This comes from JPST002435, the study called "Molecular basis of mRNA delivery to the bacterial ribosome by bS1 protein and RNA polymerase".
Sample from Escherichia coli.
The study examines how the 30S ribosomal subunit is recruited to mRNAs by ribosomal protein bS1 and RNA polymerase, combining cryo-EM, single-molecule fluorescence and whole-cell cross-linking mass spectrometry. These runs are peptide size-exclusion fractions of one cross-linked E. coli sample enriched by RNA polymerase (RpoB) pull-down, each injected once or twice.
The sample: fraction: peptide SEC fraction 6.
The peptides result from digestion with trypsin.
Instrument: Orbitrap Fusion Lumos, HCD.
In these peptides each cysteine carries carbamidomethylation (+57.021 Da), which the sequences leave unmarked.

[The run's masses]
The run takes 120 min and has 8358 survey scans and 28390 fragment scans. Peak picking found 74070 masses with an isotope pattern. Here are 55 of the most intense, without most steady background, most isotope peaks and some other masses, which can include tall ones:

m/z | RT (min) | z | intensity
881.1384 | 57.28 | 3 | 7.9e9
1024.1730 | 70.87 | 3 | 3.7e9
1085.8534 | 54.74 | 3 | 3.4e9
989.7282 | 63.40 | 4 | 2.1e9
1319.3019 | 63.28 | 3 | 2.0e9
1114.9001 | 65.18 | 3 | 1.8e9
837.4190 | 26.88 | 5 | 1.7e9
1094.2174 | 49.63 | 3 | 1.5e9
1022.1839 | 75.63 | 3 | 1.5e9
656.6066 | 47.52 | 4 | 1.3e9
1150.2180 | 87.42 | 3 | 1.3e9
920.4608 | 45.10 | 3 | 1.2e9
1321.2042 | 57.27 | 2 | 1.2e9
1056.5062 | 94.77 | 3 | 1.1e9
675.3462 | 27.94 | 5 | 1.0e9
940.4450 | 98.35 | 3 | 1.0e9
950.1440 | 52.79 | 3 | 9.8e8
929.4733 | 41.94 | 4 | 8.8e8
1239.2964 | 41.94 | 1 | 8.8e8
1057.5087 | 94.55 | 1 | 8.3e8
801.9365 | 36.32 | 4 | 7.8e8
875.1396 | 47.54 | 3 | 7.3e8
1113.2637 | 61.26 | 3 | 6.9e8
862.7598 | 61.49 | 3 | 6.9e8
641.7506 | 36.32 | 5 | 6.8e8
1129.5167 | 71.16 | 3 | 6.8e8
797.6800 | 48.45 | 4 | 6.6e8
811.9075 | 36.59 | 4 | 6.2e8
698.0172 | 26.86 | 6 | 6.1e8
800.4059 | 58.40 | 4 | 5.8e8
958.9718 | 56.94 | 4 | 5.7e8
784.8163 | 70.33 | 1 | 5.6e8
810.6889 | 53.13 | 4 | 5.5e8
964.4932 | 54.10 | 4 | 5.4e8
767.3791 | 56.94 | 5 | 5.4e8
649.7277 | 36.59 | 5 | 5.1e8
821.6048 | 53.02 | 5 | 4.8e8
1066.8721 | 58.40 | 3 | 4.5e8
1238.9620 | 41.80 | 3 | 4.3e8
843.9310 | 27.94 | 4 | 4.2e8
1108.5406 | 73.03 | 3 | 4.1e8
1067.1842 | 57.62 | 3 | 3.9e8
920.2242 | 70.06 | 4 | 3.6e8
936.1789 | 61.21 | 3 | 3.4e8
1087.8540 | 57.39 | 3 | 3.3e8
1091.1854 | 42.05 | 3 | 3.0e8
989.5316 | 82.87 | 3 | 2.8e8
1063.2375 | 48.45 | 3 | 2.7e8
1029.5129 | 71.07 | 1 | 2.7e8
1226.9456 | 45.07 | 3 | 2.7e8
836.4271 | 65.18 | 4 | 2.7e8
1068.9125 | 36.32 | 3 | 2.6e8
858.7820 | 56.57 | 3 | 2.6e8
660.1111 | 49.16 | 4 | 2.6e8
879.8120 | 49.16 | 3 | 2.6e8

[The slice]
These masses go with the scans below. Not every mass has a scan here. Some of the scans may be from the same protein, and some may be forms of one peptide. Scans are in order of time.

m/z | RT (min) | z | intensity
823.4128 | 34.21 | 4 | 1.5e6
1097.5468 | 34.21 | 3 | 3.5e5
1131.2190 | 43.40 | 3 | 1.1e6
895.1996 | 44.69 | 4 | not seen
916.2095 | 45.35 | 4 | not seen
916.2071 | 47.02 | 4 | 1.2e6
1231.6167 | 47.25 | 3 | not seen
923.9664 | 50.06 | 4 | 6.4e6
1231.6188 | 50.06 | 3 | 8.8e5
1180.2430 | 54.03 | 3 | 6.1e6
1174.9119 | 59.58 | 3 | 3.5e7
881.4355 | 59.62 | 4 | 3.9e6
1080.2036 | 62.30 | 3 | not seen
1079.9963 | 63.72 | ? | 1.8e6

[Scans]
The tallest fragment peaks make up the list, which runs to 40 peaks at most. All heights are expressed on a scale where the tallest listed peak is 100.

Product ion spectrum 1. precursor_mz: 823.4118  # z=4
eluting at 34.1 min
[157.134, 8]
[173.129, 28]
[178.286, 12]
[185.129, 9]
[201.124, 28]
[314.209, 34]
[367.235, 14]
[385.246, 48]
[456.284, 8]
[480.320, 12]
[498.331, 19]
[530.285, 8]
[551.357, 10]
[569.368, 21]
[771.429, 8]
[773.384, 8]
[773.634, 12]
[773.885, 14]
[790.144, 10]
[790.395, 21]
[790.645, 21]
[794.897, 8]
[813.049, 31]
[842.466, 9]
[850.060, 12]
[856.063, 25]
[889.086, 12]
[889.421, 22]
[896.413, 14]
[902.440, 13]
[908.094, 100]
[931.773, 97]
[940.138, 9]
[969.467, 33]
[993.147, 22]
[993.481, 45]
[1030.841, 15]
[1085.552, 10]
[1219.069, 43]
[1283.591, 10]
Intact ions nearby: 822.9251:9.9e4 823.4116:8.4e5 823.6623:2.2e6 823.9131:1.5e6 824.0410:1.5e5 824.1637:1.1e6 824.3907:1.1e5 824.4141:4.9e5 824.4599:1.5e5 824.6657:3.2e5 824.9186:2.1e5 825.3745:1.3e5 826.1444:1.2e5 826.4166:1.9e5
Sequences that fit:
  SILAIAGVEPYQEKPGEEYMNEAQLAHFR	highly likely, 90%
Fragment matches:
[157.134, 8] internal LA-CO
[173.129, 28] a2
[178.286, 12] none
[185.129, 9] internal LA
[201.124, 28] b2
[314.209, 34] b3
[367.235, 14] b4-H2O
[385.246, 48] b4
[456.284, 8] none
[480.320, 12] b5-H2O
[498.331, 19] b5
[530.285, 8] y4
[551.357, 10] b6-H2O
[569.368, 21] b6
[771.429, 8] y6
[773.384, 8] y27 4+
[773.634, 12] y27 4+ M+1
[773.885, 14] y27 4+ M+2
[790.144, 10] none
[790.395, 21] none
[790.645, 21] none
[794.897, 8] none
[813.049, 31] y20 3+
[842.466, 9] y7
[850.060, 12] none
[856.063, 25] y21 3+
[889.086, 12] y22 3+
[889.421, 22] y22 3+ M+1
[896.413, 14] y15 2+
[902.440, 13] none
[908.094, 100] y23 3+
[931.773, 97] y24 3+
[940.138, 9] none
[969.467, 33] y25 3+
[993.147, 22] y26 3+
[993.481, 45] y26 3+ M+1
[1030.841, 15] y27 3+
[1085.552, 10] y9
[1219.069, 43] y20 2+
[1283.591, 10] y21 2+

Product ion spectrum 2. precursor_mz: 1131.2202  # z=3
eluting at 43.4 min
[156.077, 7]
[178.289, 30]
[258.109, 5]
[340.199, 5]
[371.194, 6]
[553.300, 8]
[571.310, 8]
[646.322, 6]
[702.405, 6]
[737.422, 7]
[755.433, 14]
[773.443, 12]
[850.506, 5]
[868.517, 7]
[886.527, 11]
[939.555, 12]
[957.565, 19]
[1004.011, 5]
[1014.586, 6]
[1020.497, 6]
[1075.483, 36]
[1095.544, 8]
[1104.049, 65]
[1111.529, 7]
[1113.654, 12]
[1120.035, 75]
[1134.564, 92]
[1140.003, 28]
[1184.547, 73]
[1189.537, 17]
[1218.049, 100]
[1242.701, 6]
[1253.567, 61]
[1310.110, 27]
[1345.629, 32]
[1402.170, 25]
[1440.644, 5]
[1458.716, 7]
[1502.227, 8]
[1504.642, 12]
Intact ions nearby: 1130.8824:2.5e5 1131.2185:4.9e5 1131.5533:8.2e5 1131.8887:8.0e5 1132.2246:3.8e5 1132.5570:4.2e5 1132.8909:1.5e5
Sequences that fit:
  TSSLSILAIAGVEPYQEKPGEEYM[+15.9949]NEAQLAH	more likely than not, 80%
  TSSLSILAIAGVEPYQEKP[+15.9949]GEEYMNEAQLAH	less likely, 10%
Positional isomers that this scan does not fully resolve.
Fragment matches, taking the likeliest candidate:
[156.077, 7] y1
[178.289, 30] none
[258.109, 5] b3-H2O
[340.199, 5] y3
[371.194, 6] b4-H2O
[553.300, 8] none
[571.310, 8] b6-H2O
[646.322, 6] internal PYQEK
[702.405, 6] b7
[737.422, 7] none
[755.433, 14] b8-H2O
[773.443, 12] b8
[850.506, 5] none
[868.517, 7] b9-H2O
[886.527, 11] b9
[939.555, 12] b10-H2O
[957.565, 19] b10
[1004.011, 5] none
[1014.586, 6] b11
[1020.497, 6] none
[1075.483, 36] y18 2+
[1095.544, 8] none
[1104.049, 65] none
[1111.529, 7] none
[1113.654, 12] b12
[1120.035, 75] none
[1134.564, 92] none
[1140.003, 28] y19 2+
[1184.547, 73] none
[1189.537, 17] y20 2+
[1218.049, 100] y21 2+
[1242.701, 6] b13
[1253.567, 61] y22 2+
[1310.110, 27] y23 2+
[1345.629, 32] y24 2+
[1402.170, 25] y25 2+
[1440.644, 5] y13-CH4SO
[1458.716, 7] y26 2+
[1502.227, 8] y27 2+
[1504.642, 12] y13

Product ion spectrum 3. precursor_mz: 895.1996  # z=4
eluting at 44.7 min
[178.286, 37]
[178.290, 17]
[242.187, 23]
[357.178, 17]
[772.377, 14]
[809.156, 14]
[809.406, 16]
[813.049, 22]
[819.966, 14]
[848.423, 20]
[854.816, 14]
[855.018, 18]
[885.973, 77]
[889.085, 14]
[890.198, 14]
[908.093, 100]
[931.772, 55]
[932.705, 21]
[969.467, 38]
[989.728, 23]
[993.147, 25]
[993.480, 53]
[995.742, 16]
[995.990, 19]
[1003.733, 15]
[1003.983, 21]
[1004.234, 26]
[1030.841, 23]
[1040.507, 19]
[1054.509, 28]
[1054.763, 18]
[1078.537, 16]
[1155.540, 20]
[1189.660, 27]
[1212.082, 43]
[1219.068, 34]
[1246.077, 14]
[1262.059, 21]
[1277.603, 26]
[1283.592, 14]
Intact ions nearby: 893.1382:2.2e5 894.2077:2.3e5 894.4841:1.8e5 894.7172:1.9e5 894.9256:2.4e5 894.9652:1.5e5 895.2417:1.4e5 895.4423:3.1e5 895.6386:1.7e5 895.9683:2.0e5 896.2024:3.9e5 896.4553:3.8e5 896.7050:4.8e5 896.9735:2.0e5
Relative to scan 1, this peptide measures about 287.15 Da heavier. Recurring here: that scan's y20 3+, y21 2+, y22 3+, y23 3+, y24 3+, y25 3+, y26 3+ and y27 3+.
Sequences that fit:
  SSLSILAIAGVEPYQEKPGEEYMNEAQLAHFR	more likely than not, 65%
Fragment matches:
[178.286, 37] none
[178.290, 17] none
[242.187, 23] none
[357.178, 17] b4-H2O
[772.377, 14] none
[809.156, 14] none
[809.406, 16] none
[813.049, 22] y20 3+
[819.966, 14] none
[848.423, 20] none
[854.816, 14] none
[855.018, 18] none
[885.973, 77] none
[889.085, 14] y22 3+
[890.198, 14] none
[908.093, 100] y23 3+
[931.772, 55] y24 3+
[932.705, 21] none
[969.467, 38] y25 3+
[989.728, 23] none
[993.147, 25] y26 3+
[993.480, 53] y26 3+ M+1
[995.742, 16] none
[995.990, 19] none
[1003.733, 15] none
[1003.983, 21] none
[1004.234, 26] none
[1030.841, 23] y27 3+
[1040.507, 19] none
[1054.509, 28] none
[1054.763, 18] none
[1078.537, 16] none
[1155.540, 20] none
[1189.660, 27] none
[1212.082, 43] none
[1219.068, 34] y20 2+
[1246.077, 14] none
[1262.059, 21] none
[1277.603, 26] none
[1283.592, 14] y21 2+

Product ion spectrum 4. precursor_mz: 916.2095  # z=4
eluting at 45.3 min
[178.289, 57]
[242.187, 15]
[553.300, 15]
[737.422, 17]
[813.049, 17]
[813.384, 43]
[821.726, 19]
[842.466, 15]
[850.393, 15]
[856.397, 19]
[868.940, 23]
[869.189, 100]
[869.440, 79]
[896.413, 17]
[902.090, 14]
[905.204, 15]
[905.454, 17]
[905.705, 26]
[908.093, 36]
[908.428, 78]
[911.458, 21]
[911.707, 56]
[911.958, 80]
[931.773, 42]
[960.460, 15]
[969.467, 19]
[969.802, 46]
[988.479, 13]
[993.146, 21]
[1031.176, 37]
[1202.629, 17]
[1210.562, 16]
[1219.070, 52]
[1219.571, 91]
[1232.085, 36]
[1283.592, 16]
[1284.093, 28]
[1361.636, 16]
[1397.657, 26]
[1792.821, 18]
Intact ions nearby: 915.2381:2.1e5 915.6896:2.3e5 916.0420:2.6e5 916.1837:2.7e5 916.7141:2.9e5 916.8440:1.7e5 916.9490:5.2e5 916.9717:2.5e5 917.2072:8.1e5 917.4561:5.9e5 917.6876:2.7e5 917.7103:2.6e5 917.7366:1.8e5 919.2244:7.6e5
Sequences that fit: unidentified

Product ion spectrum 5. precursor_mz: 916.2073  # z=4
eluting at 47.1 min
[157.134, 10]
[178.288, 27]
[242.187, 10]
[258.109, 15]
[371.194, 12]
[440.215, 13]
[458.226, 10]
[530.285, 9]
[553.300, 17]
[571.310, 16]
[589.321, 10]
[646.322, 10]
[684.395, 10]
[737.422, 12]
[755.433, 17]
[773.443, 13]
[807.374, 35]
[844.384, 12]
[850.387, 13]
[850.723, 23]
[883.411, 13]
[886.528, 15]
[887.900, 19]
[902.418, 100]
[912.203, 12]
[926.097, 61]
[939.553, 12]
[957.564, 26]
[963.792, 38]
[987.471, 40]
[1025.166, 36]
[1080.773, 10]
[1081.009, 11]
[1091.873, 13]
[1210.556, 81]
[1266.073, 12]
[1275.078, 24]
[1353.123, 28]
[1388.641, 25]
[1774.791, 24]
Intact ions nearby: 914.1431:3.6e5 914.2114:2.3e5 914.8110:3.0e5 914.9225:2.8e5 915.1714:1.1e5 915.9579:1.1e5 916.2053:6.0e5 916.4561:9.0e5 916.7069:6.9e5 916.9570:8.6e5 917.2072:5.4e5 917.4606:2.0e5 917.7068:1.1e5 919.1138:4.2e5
Sequences that fit:
  TSSLSILAIAGVEPYQEKPGEEYMN[-17.0265]EAQLAHFR	less likely, 25%
  TSSLSILAIAGVEPYQEKPGEEYMNEAQ[-17.0265]LAHFR	less likely, 5%
Positional isomers that this scan does not fully resolve.
Fragment matches, taking the likeliest candidate:
[157.134, 10] none
[178.288, 27] none
[242.187, 10] none
[258.109, 15] b3-H2O
[371.194, 12] b4-H2O
[440.215, 13] none
[458.226, 10] b5-H2O
[530.285, 9] y4
[553.300, 17] none
[571.310, 16] b6-H2O
[589.321, 10] b6
[646.322, 10] internal PYQEK
[684.395, 10] b7-H2O
[737.422, 12] none
[755.433, 17] b8-H2O
[773.443, 13] b8
[807.374, 35] y20 3+
[844.384, 12] none
[850.387, 13] y21 3+
[850.723, 23] y21 3+ M+1
[883.411, 13] y22 3+
[886.528, 15] b9
[887.900, 19] y15 2+
[902.418, 100] y23 3+
[912.203, 12] none
[926.097, 61] y24 3+
[939.553, 12] b10-H2O
[957.564, 26] b10
[963.792, 38] y25 3+
[987.471, 40] y26 3+
[1025.166, 36] y27 3+
[1080.773, 10] none
[1081.009, 11] none
[1091.873, 13] y29 3+
[1210.556, 81] y20 2+
[1266.073, 12] y21-H2O 2+
[1275.078, 24] y21 2+
[1353.123, 28] y23 2+
[1388.641, 25] y24 2+
[1774.791, 24] y15

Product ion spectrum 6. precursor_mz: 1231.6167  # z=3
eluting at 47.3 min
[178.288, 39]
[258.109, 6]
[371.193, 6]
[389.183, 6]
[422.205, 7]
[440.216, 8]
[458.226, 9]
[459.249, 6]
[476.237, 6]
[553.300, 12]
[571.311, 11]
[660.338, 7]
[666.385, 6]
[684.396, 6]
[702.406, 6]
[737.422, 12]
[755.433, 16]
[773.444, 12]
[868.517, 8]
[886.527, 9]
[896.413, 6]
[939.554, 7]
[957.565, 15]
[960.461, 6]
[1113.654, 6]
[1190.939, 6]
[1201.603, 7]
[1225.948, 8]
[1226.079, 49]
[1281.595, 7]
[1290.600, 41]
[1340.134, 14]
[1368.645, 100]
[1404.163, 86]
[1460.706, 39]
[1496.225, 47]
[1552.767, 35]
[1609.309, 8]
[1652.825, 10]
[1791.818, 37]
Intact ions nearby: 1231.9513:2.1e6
Sequences that fit:
  TSSLSILAIAGVEPYQE[+14.0157]KPGEEYMNEAQLAHFR	less likely, 35%
Fragment matches:
[178.288, 39] none
[258.109, 6] b3-H2O
[371.193, 6] b4-H2O
[389.183, 6] internal PYQ
[422.205, 7] none
[440.216, 8] none
[458.226, 9] b5-H2O
[459.249, 6] y3
[476.237, 6] b5
[553.300, 12] none
[571.311, 11] b6-H2O
[660.338, 7] internal PYQE[+14.0157]K
[666.385, 6] none
[684.396, 6] b7-H2O
[702.406, 6] b7
[737.422, 12] none
[755.433, 16] b8-H2O
[773.444, 12] b8
[868.517, 8] b9-H2O
[886.527, 9] b9
[896.413, 6] y15 2+
[939.554, 7] b10-H2O
[957.565, 15] b10
[960.461, 6] y16 2+
[1113.654, 6] b12
[1190.939, 6] none
[1201.603, 7] none
[1225.948, 8] prec-NH3 3+
[1226.079, 49] y20 2+
[1281.595, 7] y21-H2O 2+
[1290.600, 41] y21 2+
[1340.134, 14] y22 2+
[1368.645, 100] y23 2+
[1404.163, 86] y24 2+
[1460.706, 39] y25 2+
[1496.225, 47] y26 2+
[1552.767, 35] y27 2+
[1609.309, 8] y28 2+
[1652.825, 10] y29 2+
[1791.818, 37] y15

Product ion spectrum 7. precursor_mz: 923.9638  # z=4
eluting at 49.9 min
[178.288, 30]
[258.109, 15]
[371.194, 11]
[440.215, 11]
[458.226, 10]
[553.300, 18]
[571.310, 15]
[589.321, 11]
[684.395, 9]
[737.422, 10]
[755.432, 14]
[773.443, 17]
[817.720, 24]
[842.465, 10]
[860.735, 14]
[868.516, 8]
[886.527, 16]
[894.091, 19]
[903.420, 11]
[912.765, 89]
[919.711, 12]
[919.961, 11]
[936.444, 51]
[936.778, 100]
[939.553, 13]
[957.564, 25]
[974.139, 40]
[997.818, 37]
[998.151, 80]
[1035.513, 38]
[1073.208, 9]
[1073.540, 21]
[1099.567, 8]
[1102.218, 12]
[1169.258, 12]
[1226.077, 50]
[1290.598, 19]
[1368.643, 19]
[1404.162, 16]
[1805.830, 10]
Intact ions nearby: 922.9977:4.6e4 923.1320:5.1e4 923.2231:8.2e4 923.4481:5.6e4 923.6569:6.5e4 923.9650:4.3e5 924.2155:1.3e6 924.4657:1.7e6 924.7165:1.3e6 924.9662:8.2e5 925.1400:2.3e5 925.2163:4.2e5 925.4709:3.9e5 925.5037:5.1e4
Sequences that fit:
  TSSLSILAIAGVEPYQEKPGEEYMNE[+14.0157]AQLAHFR	less likely, 35%
Fragment matches:
[178.288, 30] none
[258.109, 15] b3-H2O
[371.194, 11] b4-H2O
[440.215, 11] none
[458.226, 10] b5-H2O
[553.300, 18] none
[571.310, 15] b6-H2O
[589.321, 11] b6
[684.395, 9] b7-H2O
[737.422, 10] none
[755.432, 14] b8-H2O
[773.443, 17] b8
[817.720, 24] y20 3+
[842.465, 10] y7
[860.735, 14] y21 3+
[868.516, 8] b9-H2O
[886.527, 16] b9
[894.091, 19] none
[903.420, 11] y15 2+
[912.765, 89] y23 3+
[919.711, 12] prec-NH3 4+
[919.961, 11] prec-NH3 4+ M+1
[936.444, 51] y24 3+
[936.778, 100] y24 3+ M+1
[939.553, 13] b10-H2O
[957.564, 25] b10
[974.139, 40] y25 3+
[997.818, 37] y26 3+
[998.151, 80] y26 3+ M+1
[1035.513, 38] y27 3+
[1073.208, 9] y28 3+
[1073.540, 21] y28 3+ M+1
[1099.567, 8] y9
[1102.218, 12] y29 3+
[1169.258, 12] none
[1226.077, 50] y20 2+
[1290.598, 19] y21 2+
[1368.643, 19] y23 2+
[1404.162, 16] y24 2+
[1805.830, 10] y15

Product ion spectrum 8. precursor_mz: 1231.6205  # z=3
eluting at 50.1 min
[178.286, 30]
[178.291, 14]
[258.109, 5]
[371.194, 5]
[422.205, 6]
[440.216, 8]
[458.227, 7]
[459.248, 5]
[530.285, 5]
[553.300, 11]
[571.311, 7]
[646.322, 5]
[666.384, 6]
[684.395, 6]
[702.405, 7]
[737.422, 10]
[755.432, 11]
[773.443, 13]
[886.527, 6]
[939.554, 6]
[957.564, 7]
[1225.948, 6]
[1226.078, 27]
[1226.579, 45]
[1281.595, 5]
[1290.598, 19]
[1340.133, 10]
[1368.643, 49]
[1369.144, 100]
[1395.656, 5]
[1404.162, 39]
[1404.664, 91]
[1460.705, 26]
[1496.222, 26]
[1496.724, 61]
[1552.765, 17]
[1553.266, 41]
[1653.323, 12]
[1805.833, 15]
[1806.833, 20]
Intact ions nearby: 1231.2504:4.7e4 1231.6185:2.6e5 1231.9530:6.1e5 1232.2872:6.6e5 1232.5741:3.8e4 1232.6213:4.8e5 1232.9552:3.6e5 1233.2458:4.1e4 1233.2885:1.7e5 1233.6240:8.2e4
Sequences that fit:
  TSSLSILAIAGVEPYQEKPGEEYMNE[+14.0157]AQLAHFR	less likely, 15%
  TSSLSILAIAGVEPYQEKPGEE[+14.0157]YMNEAQLAHFR	less likely, 10%
  TSSLSILAIAGVEPYQEKPGE[+14.0157]EYMNEAQLAHFR	less likely, 10%
Positional isomers that this scan does not fully resolve.
Fragment matches, taking the likeliest candidate:
[178.286, 30] none
[178.291, 14] none
[258.109, 5] b3-H2O
[371.194, 5] b4-H2O
[422.205, 6] none
[440.216, 8] none
[458.227, 7] b5-H2O
[459.248, 5] y3
[530.285, 5] y4
[553.300, 11] none
[571.311, 7] b6-H2O
[646.322, 5] internal PYQEK
[666.384, 6] none
[684.395, 6] b7-H2O
[702.405, 7] b7
[737.422, 10] none
[755.432, 11] b8-H2O
[773.443, 13] b8
[886.527, 6] b9
[939.554, 6] b10-H2O
[957.564, 7] b10
[1225.948, 6] prec-NH3 3+
[1226.078, 27] y20 2+
[1226.579, 45] y20 2+ M+1
[1281.595, 5] y21-H2O 2+
[1290.598, 19] y21 2+
[1340.133, 10] y22 2+
[1368.643, 49] y23 2+
[1369.144, 100] y23 2+ M+1
[1395.656, 5] y24-NH3 2+
[1404.162, 39] y24 2+
[1404.664, 91] y24 2+ M+1
[1460.705, 26] y25 2+
[1496.222, 26] y26 2+
[1496.724, 61] y26 2+ M+1
[1552.765, 17] y27 2+
[1553.266, 41] y27 2+ M+1
[1653.323, 12] none
[1805.833, 15] y15
[1806.833, 20] y15 M+1

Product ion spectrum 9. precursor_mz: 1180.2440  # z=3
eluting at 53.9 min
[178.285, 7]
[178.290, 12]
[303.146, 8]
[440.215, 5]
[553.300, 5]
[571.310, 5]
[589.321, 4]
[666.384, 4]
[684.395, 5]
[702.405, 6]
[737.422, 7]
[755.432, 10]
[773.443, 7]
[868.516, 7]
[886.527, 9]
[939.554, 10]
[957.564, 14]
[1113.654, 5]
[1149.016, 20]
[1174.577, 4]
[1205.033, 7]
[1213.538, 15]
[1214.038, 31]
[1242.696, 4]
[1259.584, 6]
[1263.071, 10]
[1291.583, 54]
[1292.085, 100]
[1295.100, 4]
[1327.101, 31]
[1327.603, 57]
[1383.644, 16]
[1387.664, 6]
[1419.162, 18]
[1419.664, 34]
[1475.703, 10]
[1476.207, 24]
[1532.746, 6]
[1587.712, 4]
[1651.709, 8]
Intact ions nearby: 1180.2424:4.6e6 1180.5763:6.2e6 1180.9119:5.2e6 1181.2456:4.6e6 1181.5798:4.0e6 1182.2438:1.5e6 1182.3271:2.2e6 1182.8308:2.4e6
Sequences that fit:
  TSSLSILAIAGVEPYQEKPGEEYM[+15.9949]NEAQLAHF	more likely than not, 75%
  TSSLSILAIAGVEPYQEKP[+15.9949]GEEYMNEAQLAHF	less likely, 15%
Positional isomers that this scan does not fully resolve.
Fragment matches, taking the likeliest candidate:
[178.285, 7] none
[178.290, 12] none
[303.146, 8] y2
[440.215, 5] none
[553.300, 5] none
[571.310, 5] b6-H2O
[589.321, 4] b6
[666.384, 4] none
[684.395, 5] b7-H2O
[702.405, 6] b7
[737.422, 7] none
[755.432, 10] b8-H2O
[773.443, 7] b8
[868.516, 7] b9-H2O
[886.527, 9] b9
[939.554, 10] b10-H2O
[957.564, 14] b10
[1113.654, 5] b12
[1149.016, 20] y19 2+
[1174.577, 4] prec-NH3 3+
[1205.033, 7] y20-NH3 2+
[1213.538, 15] y20 2+
[1214.038, 31] y20 2+ M+1
[1242.696, 4] b13
[1259.584, 6] y22-CH4SO 2+
[1263.071, 10] y21 2+
[1291.583, 54] y22 2+
[1292.085, 100] y22 2+ M+1
[1295.100, 4] y23-CH4SO 2+
[1327.101, 31] y23 2+
[1327.603, 57] y23 2+ M+1
[1383.644, 16] y24 2+
[1387.664, 6] none
[1419.162, 18] y25 2+
[1419.664, 34] y25 2+ M+1
[1475.703, 10] y26 2+
[1476.207, 24] y26 2+ M+1
[1532.746, 6] none
[1587.712, 4] y14-CH4SO
[1651.709, 8] y14

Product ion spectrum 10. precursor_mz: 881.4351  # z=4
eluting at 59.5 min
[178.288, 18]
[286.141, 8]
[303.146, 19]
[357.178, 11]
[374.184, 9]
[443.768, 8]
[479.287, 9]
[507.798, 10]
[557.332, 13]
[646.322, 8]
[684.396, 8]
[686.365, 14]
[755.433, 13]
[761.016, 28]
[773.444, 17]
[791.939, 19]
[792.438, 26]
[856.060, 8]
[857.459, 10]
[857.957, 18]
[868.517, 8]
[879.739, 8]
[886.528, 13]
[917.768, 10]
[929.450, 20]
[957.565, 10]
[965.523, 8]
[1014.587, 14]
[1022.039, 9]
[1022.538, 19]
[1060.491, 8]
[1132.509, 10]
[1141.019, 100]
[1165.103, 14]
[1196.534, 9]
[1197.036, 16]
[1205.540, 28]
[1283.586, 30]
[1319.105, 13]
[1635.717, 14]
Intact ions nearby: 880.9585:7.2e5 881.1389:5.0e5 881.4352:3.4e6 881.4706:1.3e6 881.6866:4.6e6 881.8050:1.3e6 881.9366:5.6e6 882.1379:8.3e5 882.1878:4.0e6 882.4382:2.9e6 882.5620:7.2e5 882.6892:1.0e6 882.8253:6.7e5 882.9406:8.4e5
Sequences that fit:
  TSSLSILAIAGVEPYQEKPGEEYMNEAQLAHF	highly likely, 90%
Fragment matches:
[178.288, 18] none
[286.141, 8] internal GVE
[303.146, 19] y2
[357.178, 11] internal AGVE
[374.184, 9] y3
[443.768, 8] none
[479.287, 9] none
[507.798, 10] none
[557.332, 13] none
[646.322, 8] internal PYQEK
[684.396, 8] b7-H2O
[686.365, 14] y6
[755.433, 13] b8-H2O
[761.016, 28] y19 3+
[773.444, 17] b8
[791.939, 19] none
[792.438, 26] none
[856.060, 8] y22 3+
[857.459, 10] none
[857.957, 18] none
[868.517, 8] b9-H2O
[879.739, 8] y23 3+
[886.528, 13] b9
[917.768, 10] none
[929.450, 20] y8
[957.565, 10] b10
[965.523, 8] none
[1014.587, 14] b11
[1022.039, 9] none
[1022.538, 19] none
[1060.491, 8] y9
[1132.509, 10] y19-NH3 2+
[1141.019, 100] y19 2+
[1165.103, 14] none
[1196.534, 9] y20-H2O 2+
[1197.036, 16] y20-NH3 2+
[1205.540, 28] y20 2+
[1283.586, 30] y22 2+
[1319.105, 13] y23 2+
[1635.717, 14] y14

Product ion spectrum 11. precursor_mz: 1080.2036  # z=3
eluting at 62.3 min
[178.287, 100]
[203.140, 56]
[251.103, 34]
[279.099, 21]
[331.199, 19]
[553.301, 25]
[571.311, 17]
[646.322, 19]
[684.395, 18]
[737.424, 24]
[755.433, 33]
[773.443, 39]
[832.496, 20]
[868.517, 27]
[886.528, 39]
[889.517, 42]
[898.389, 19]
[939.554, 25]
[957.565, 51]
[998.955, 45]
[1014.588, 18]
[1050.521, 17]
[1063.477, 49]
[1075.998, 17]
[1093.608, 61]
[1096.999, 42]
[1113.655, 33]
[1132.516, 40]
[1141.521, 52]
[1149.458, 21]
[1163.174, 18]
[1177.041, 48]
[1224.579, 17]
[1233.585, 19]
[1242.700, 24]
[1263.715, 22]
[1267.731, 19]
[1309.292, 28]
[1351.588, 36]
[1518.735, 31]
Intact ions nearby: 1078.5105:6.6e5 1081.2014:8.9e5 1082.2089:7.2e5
Relative to scan 10, this peptide measures about 284.12 Da lighter. Recurring here: scan 10's b8, b9, b10 and b11. Moved by the same mass, divided by the ion's charge: that scan's y14 to 1351.588 (y12 here), y19 2+ to 998.955 (y17 2+ here), y20 2+ to 1063.477 (y18 2+ here), y22 2+ to 1141.521 (y20 2+ here), y23 2+ to 1177.041 (y21 2+ here).
Sequences that fit:
  TSSLSILAIAGVEPYQEKPGEEYMNEAQLA	highly likely, 90%
Fragment matches:
[178.287, 100] none
[203.140, 56] y2
[251.103, 34] none
[279.099, 21] none
[331.199, 19] y3
[553.301, 25] none
[571.311, 17] b6-H2O
[646.322, 19] internal PYQEK
[684.395, 18] b7-H2O
[737.424, 24] none
[755.433, 33] b8-H2O
[773.443, 39] b8
[832.496, 20] none
[868.517, 27] b9-H2O
[886.528, 39] b9
[889.517, 42] none
[898.389, 19] none
[939.554, 25] b10-H2O
[957.565, 51] b10
[998.955, 45] y17 2+
[1014.588, 18] b11
[1050.521, 17] none
[1063.477, 49] y18 2+
[1075.998, 17] none
[1093.608, 61] none
[1096.999, 42] none
[1113.655, 33] b12
[1132.516, 40] y20-H2O 2+
[1141.521, 52] y20 2+
[1149.458, 21] none
[1163.174, 18] none
[1177.041, 48] y21 2+
[1224.579, 17] y22-H2O 2+
[1233.585, 19] y22 2+
[1242.700, 24] b13
[1263.715, 22] none
[1267.731, 19] none
[1309.292, 28] none
[1351.588, 36] y12
[1518.735, 31] b28 2+

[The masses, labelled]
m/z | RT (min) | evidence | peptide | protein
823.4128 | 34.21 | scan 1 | SILAIAGVEPYQEKPGEEYMNEAQLAHFR | dksA
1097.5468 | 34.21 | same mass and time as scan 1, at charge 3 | SILAIAGVEPYQEKPGEEYMNEAQLAHFR | dksA
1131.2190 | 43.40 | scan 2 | TSSLSILAIAGVEPYQEKPGEEYM[+15.9949]NEAQLAH (site uncertain) | dksA
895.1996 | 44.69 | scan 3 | SSLSILAIAGVEPYQEKPGEEYMNEAQLAHFR (uncertain) | dksA, if the peptide is right
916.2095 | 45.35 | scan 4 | unknown | -
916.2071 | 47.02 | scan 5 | TSSLSILAIAGVEPYQEKPGEEYMN[-17.0265]EAQLAHFR (only a guess) | dksA, if the peptide is right
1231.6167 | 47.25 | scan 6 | TSSLSILAIAGVEPYQE[+14.0157]KPGEEYMNEAQLAHFR (only a guess) | dksA, if the peptide is right
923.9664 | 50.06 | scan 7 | TSSLSILAIAGVEPYQEKPGEEYMNE[+14.0157]AQLAHFR (only a guess) | dksA, if the peptide is right
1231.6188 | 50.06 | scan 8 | TSSLSILAIAGVEPYQEKPGEEYMNE[+14.0157]AQLAHFR (only a guess) | dksA, if the peptide is right
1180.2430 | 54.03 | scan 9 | TSSLSILAIAGVEPYQEKPGEEYM[+15.9949]NEAQLAHF (site uncertain) | dksA
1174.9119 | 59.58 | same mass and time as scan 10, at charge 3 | TSSLSILAIAGVEPYQEKPGEEYMNEAQLAHF | dksA
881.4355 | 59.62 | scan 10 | TSSLSILAIAGVEPYQEKPGEEYMNEAQLAHF | dksA
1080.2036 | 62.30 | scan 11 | TSSLSILAIAGVEPYQEKPGEEYMNEAQLA | dksA
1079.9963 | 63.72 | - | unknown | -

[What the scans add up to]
- Scans 1, 2, 9, 10 and 11: 4 peptides of RNA polymerase-binding transcription factor DksA (dksA, P0ABS3). These scans cover residues 9-41 of its 151 residues. Scans 3, 5, 6, 7 and 8 may belong here too.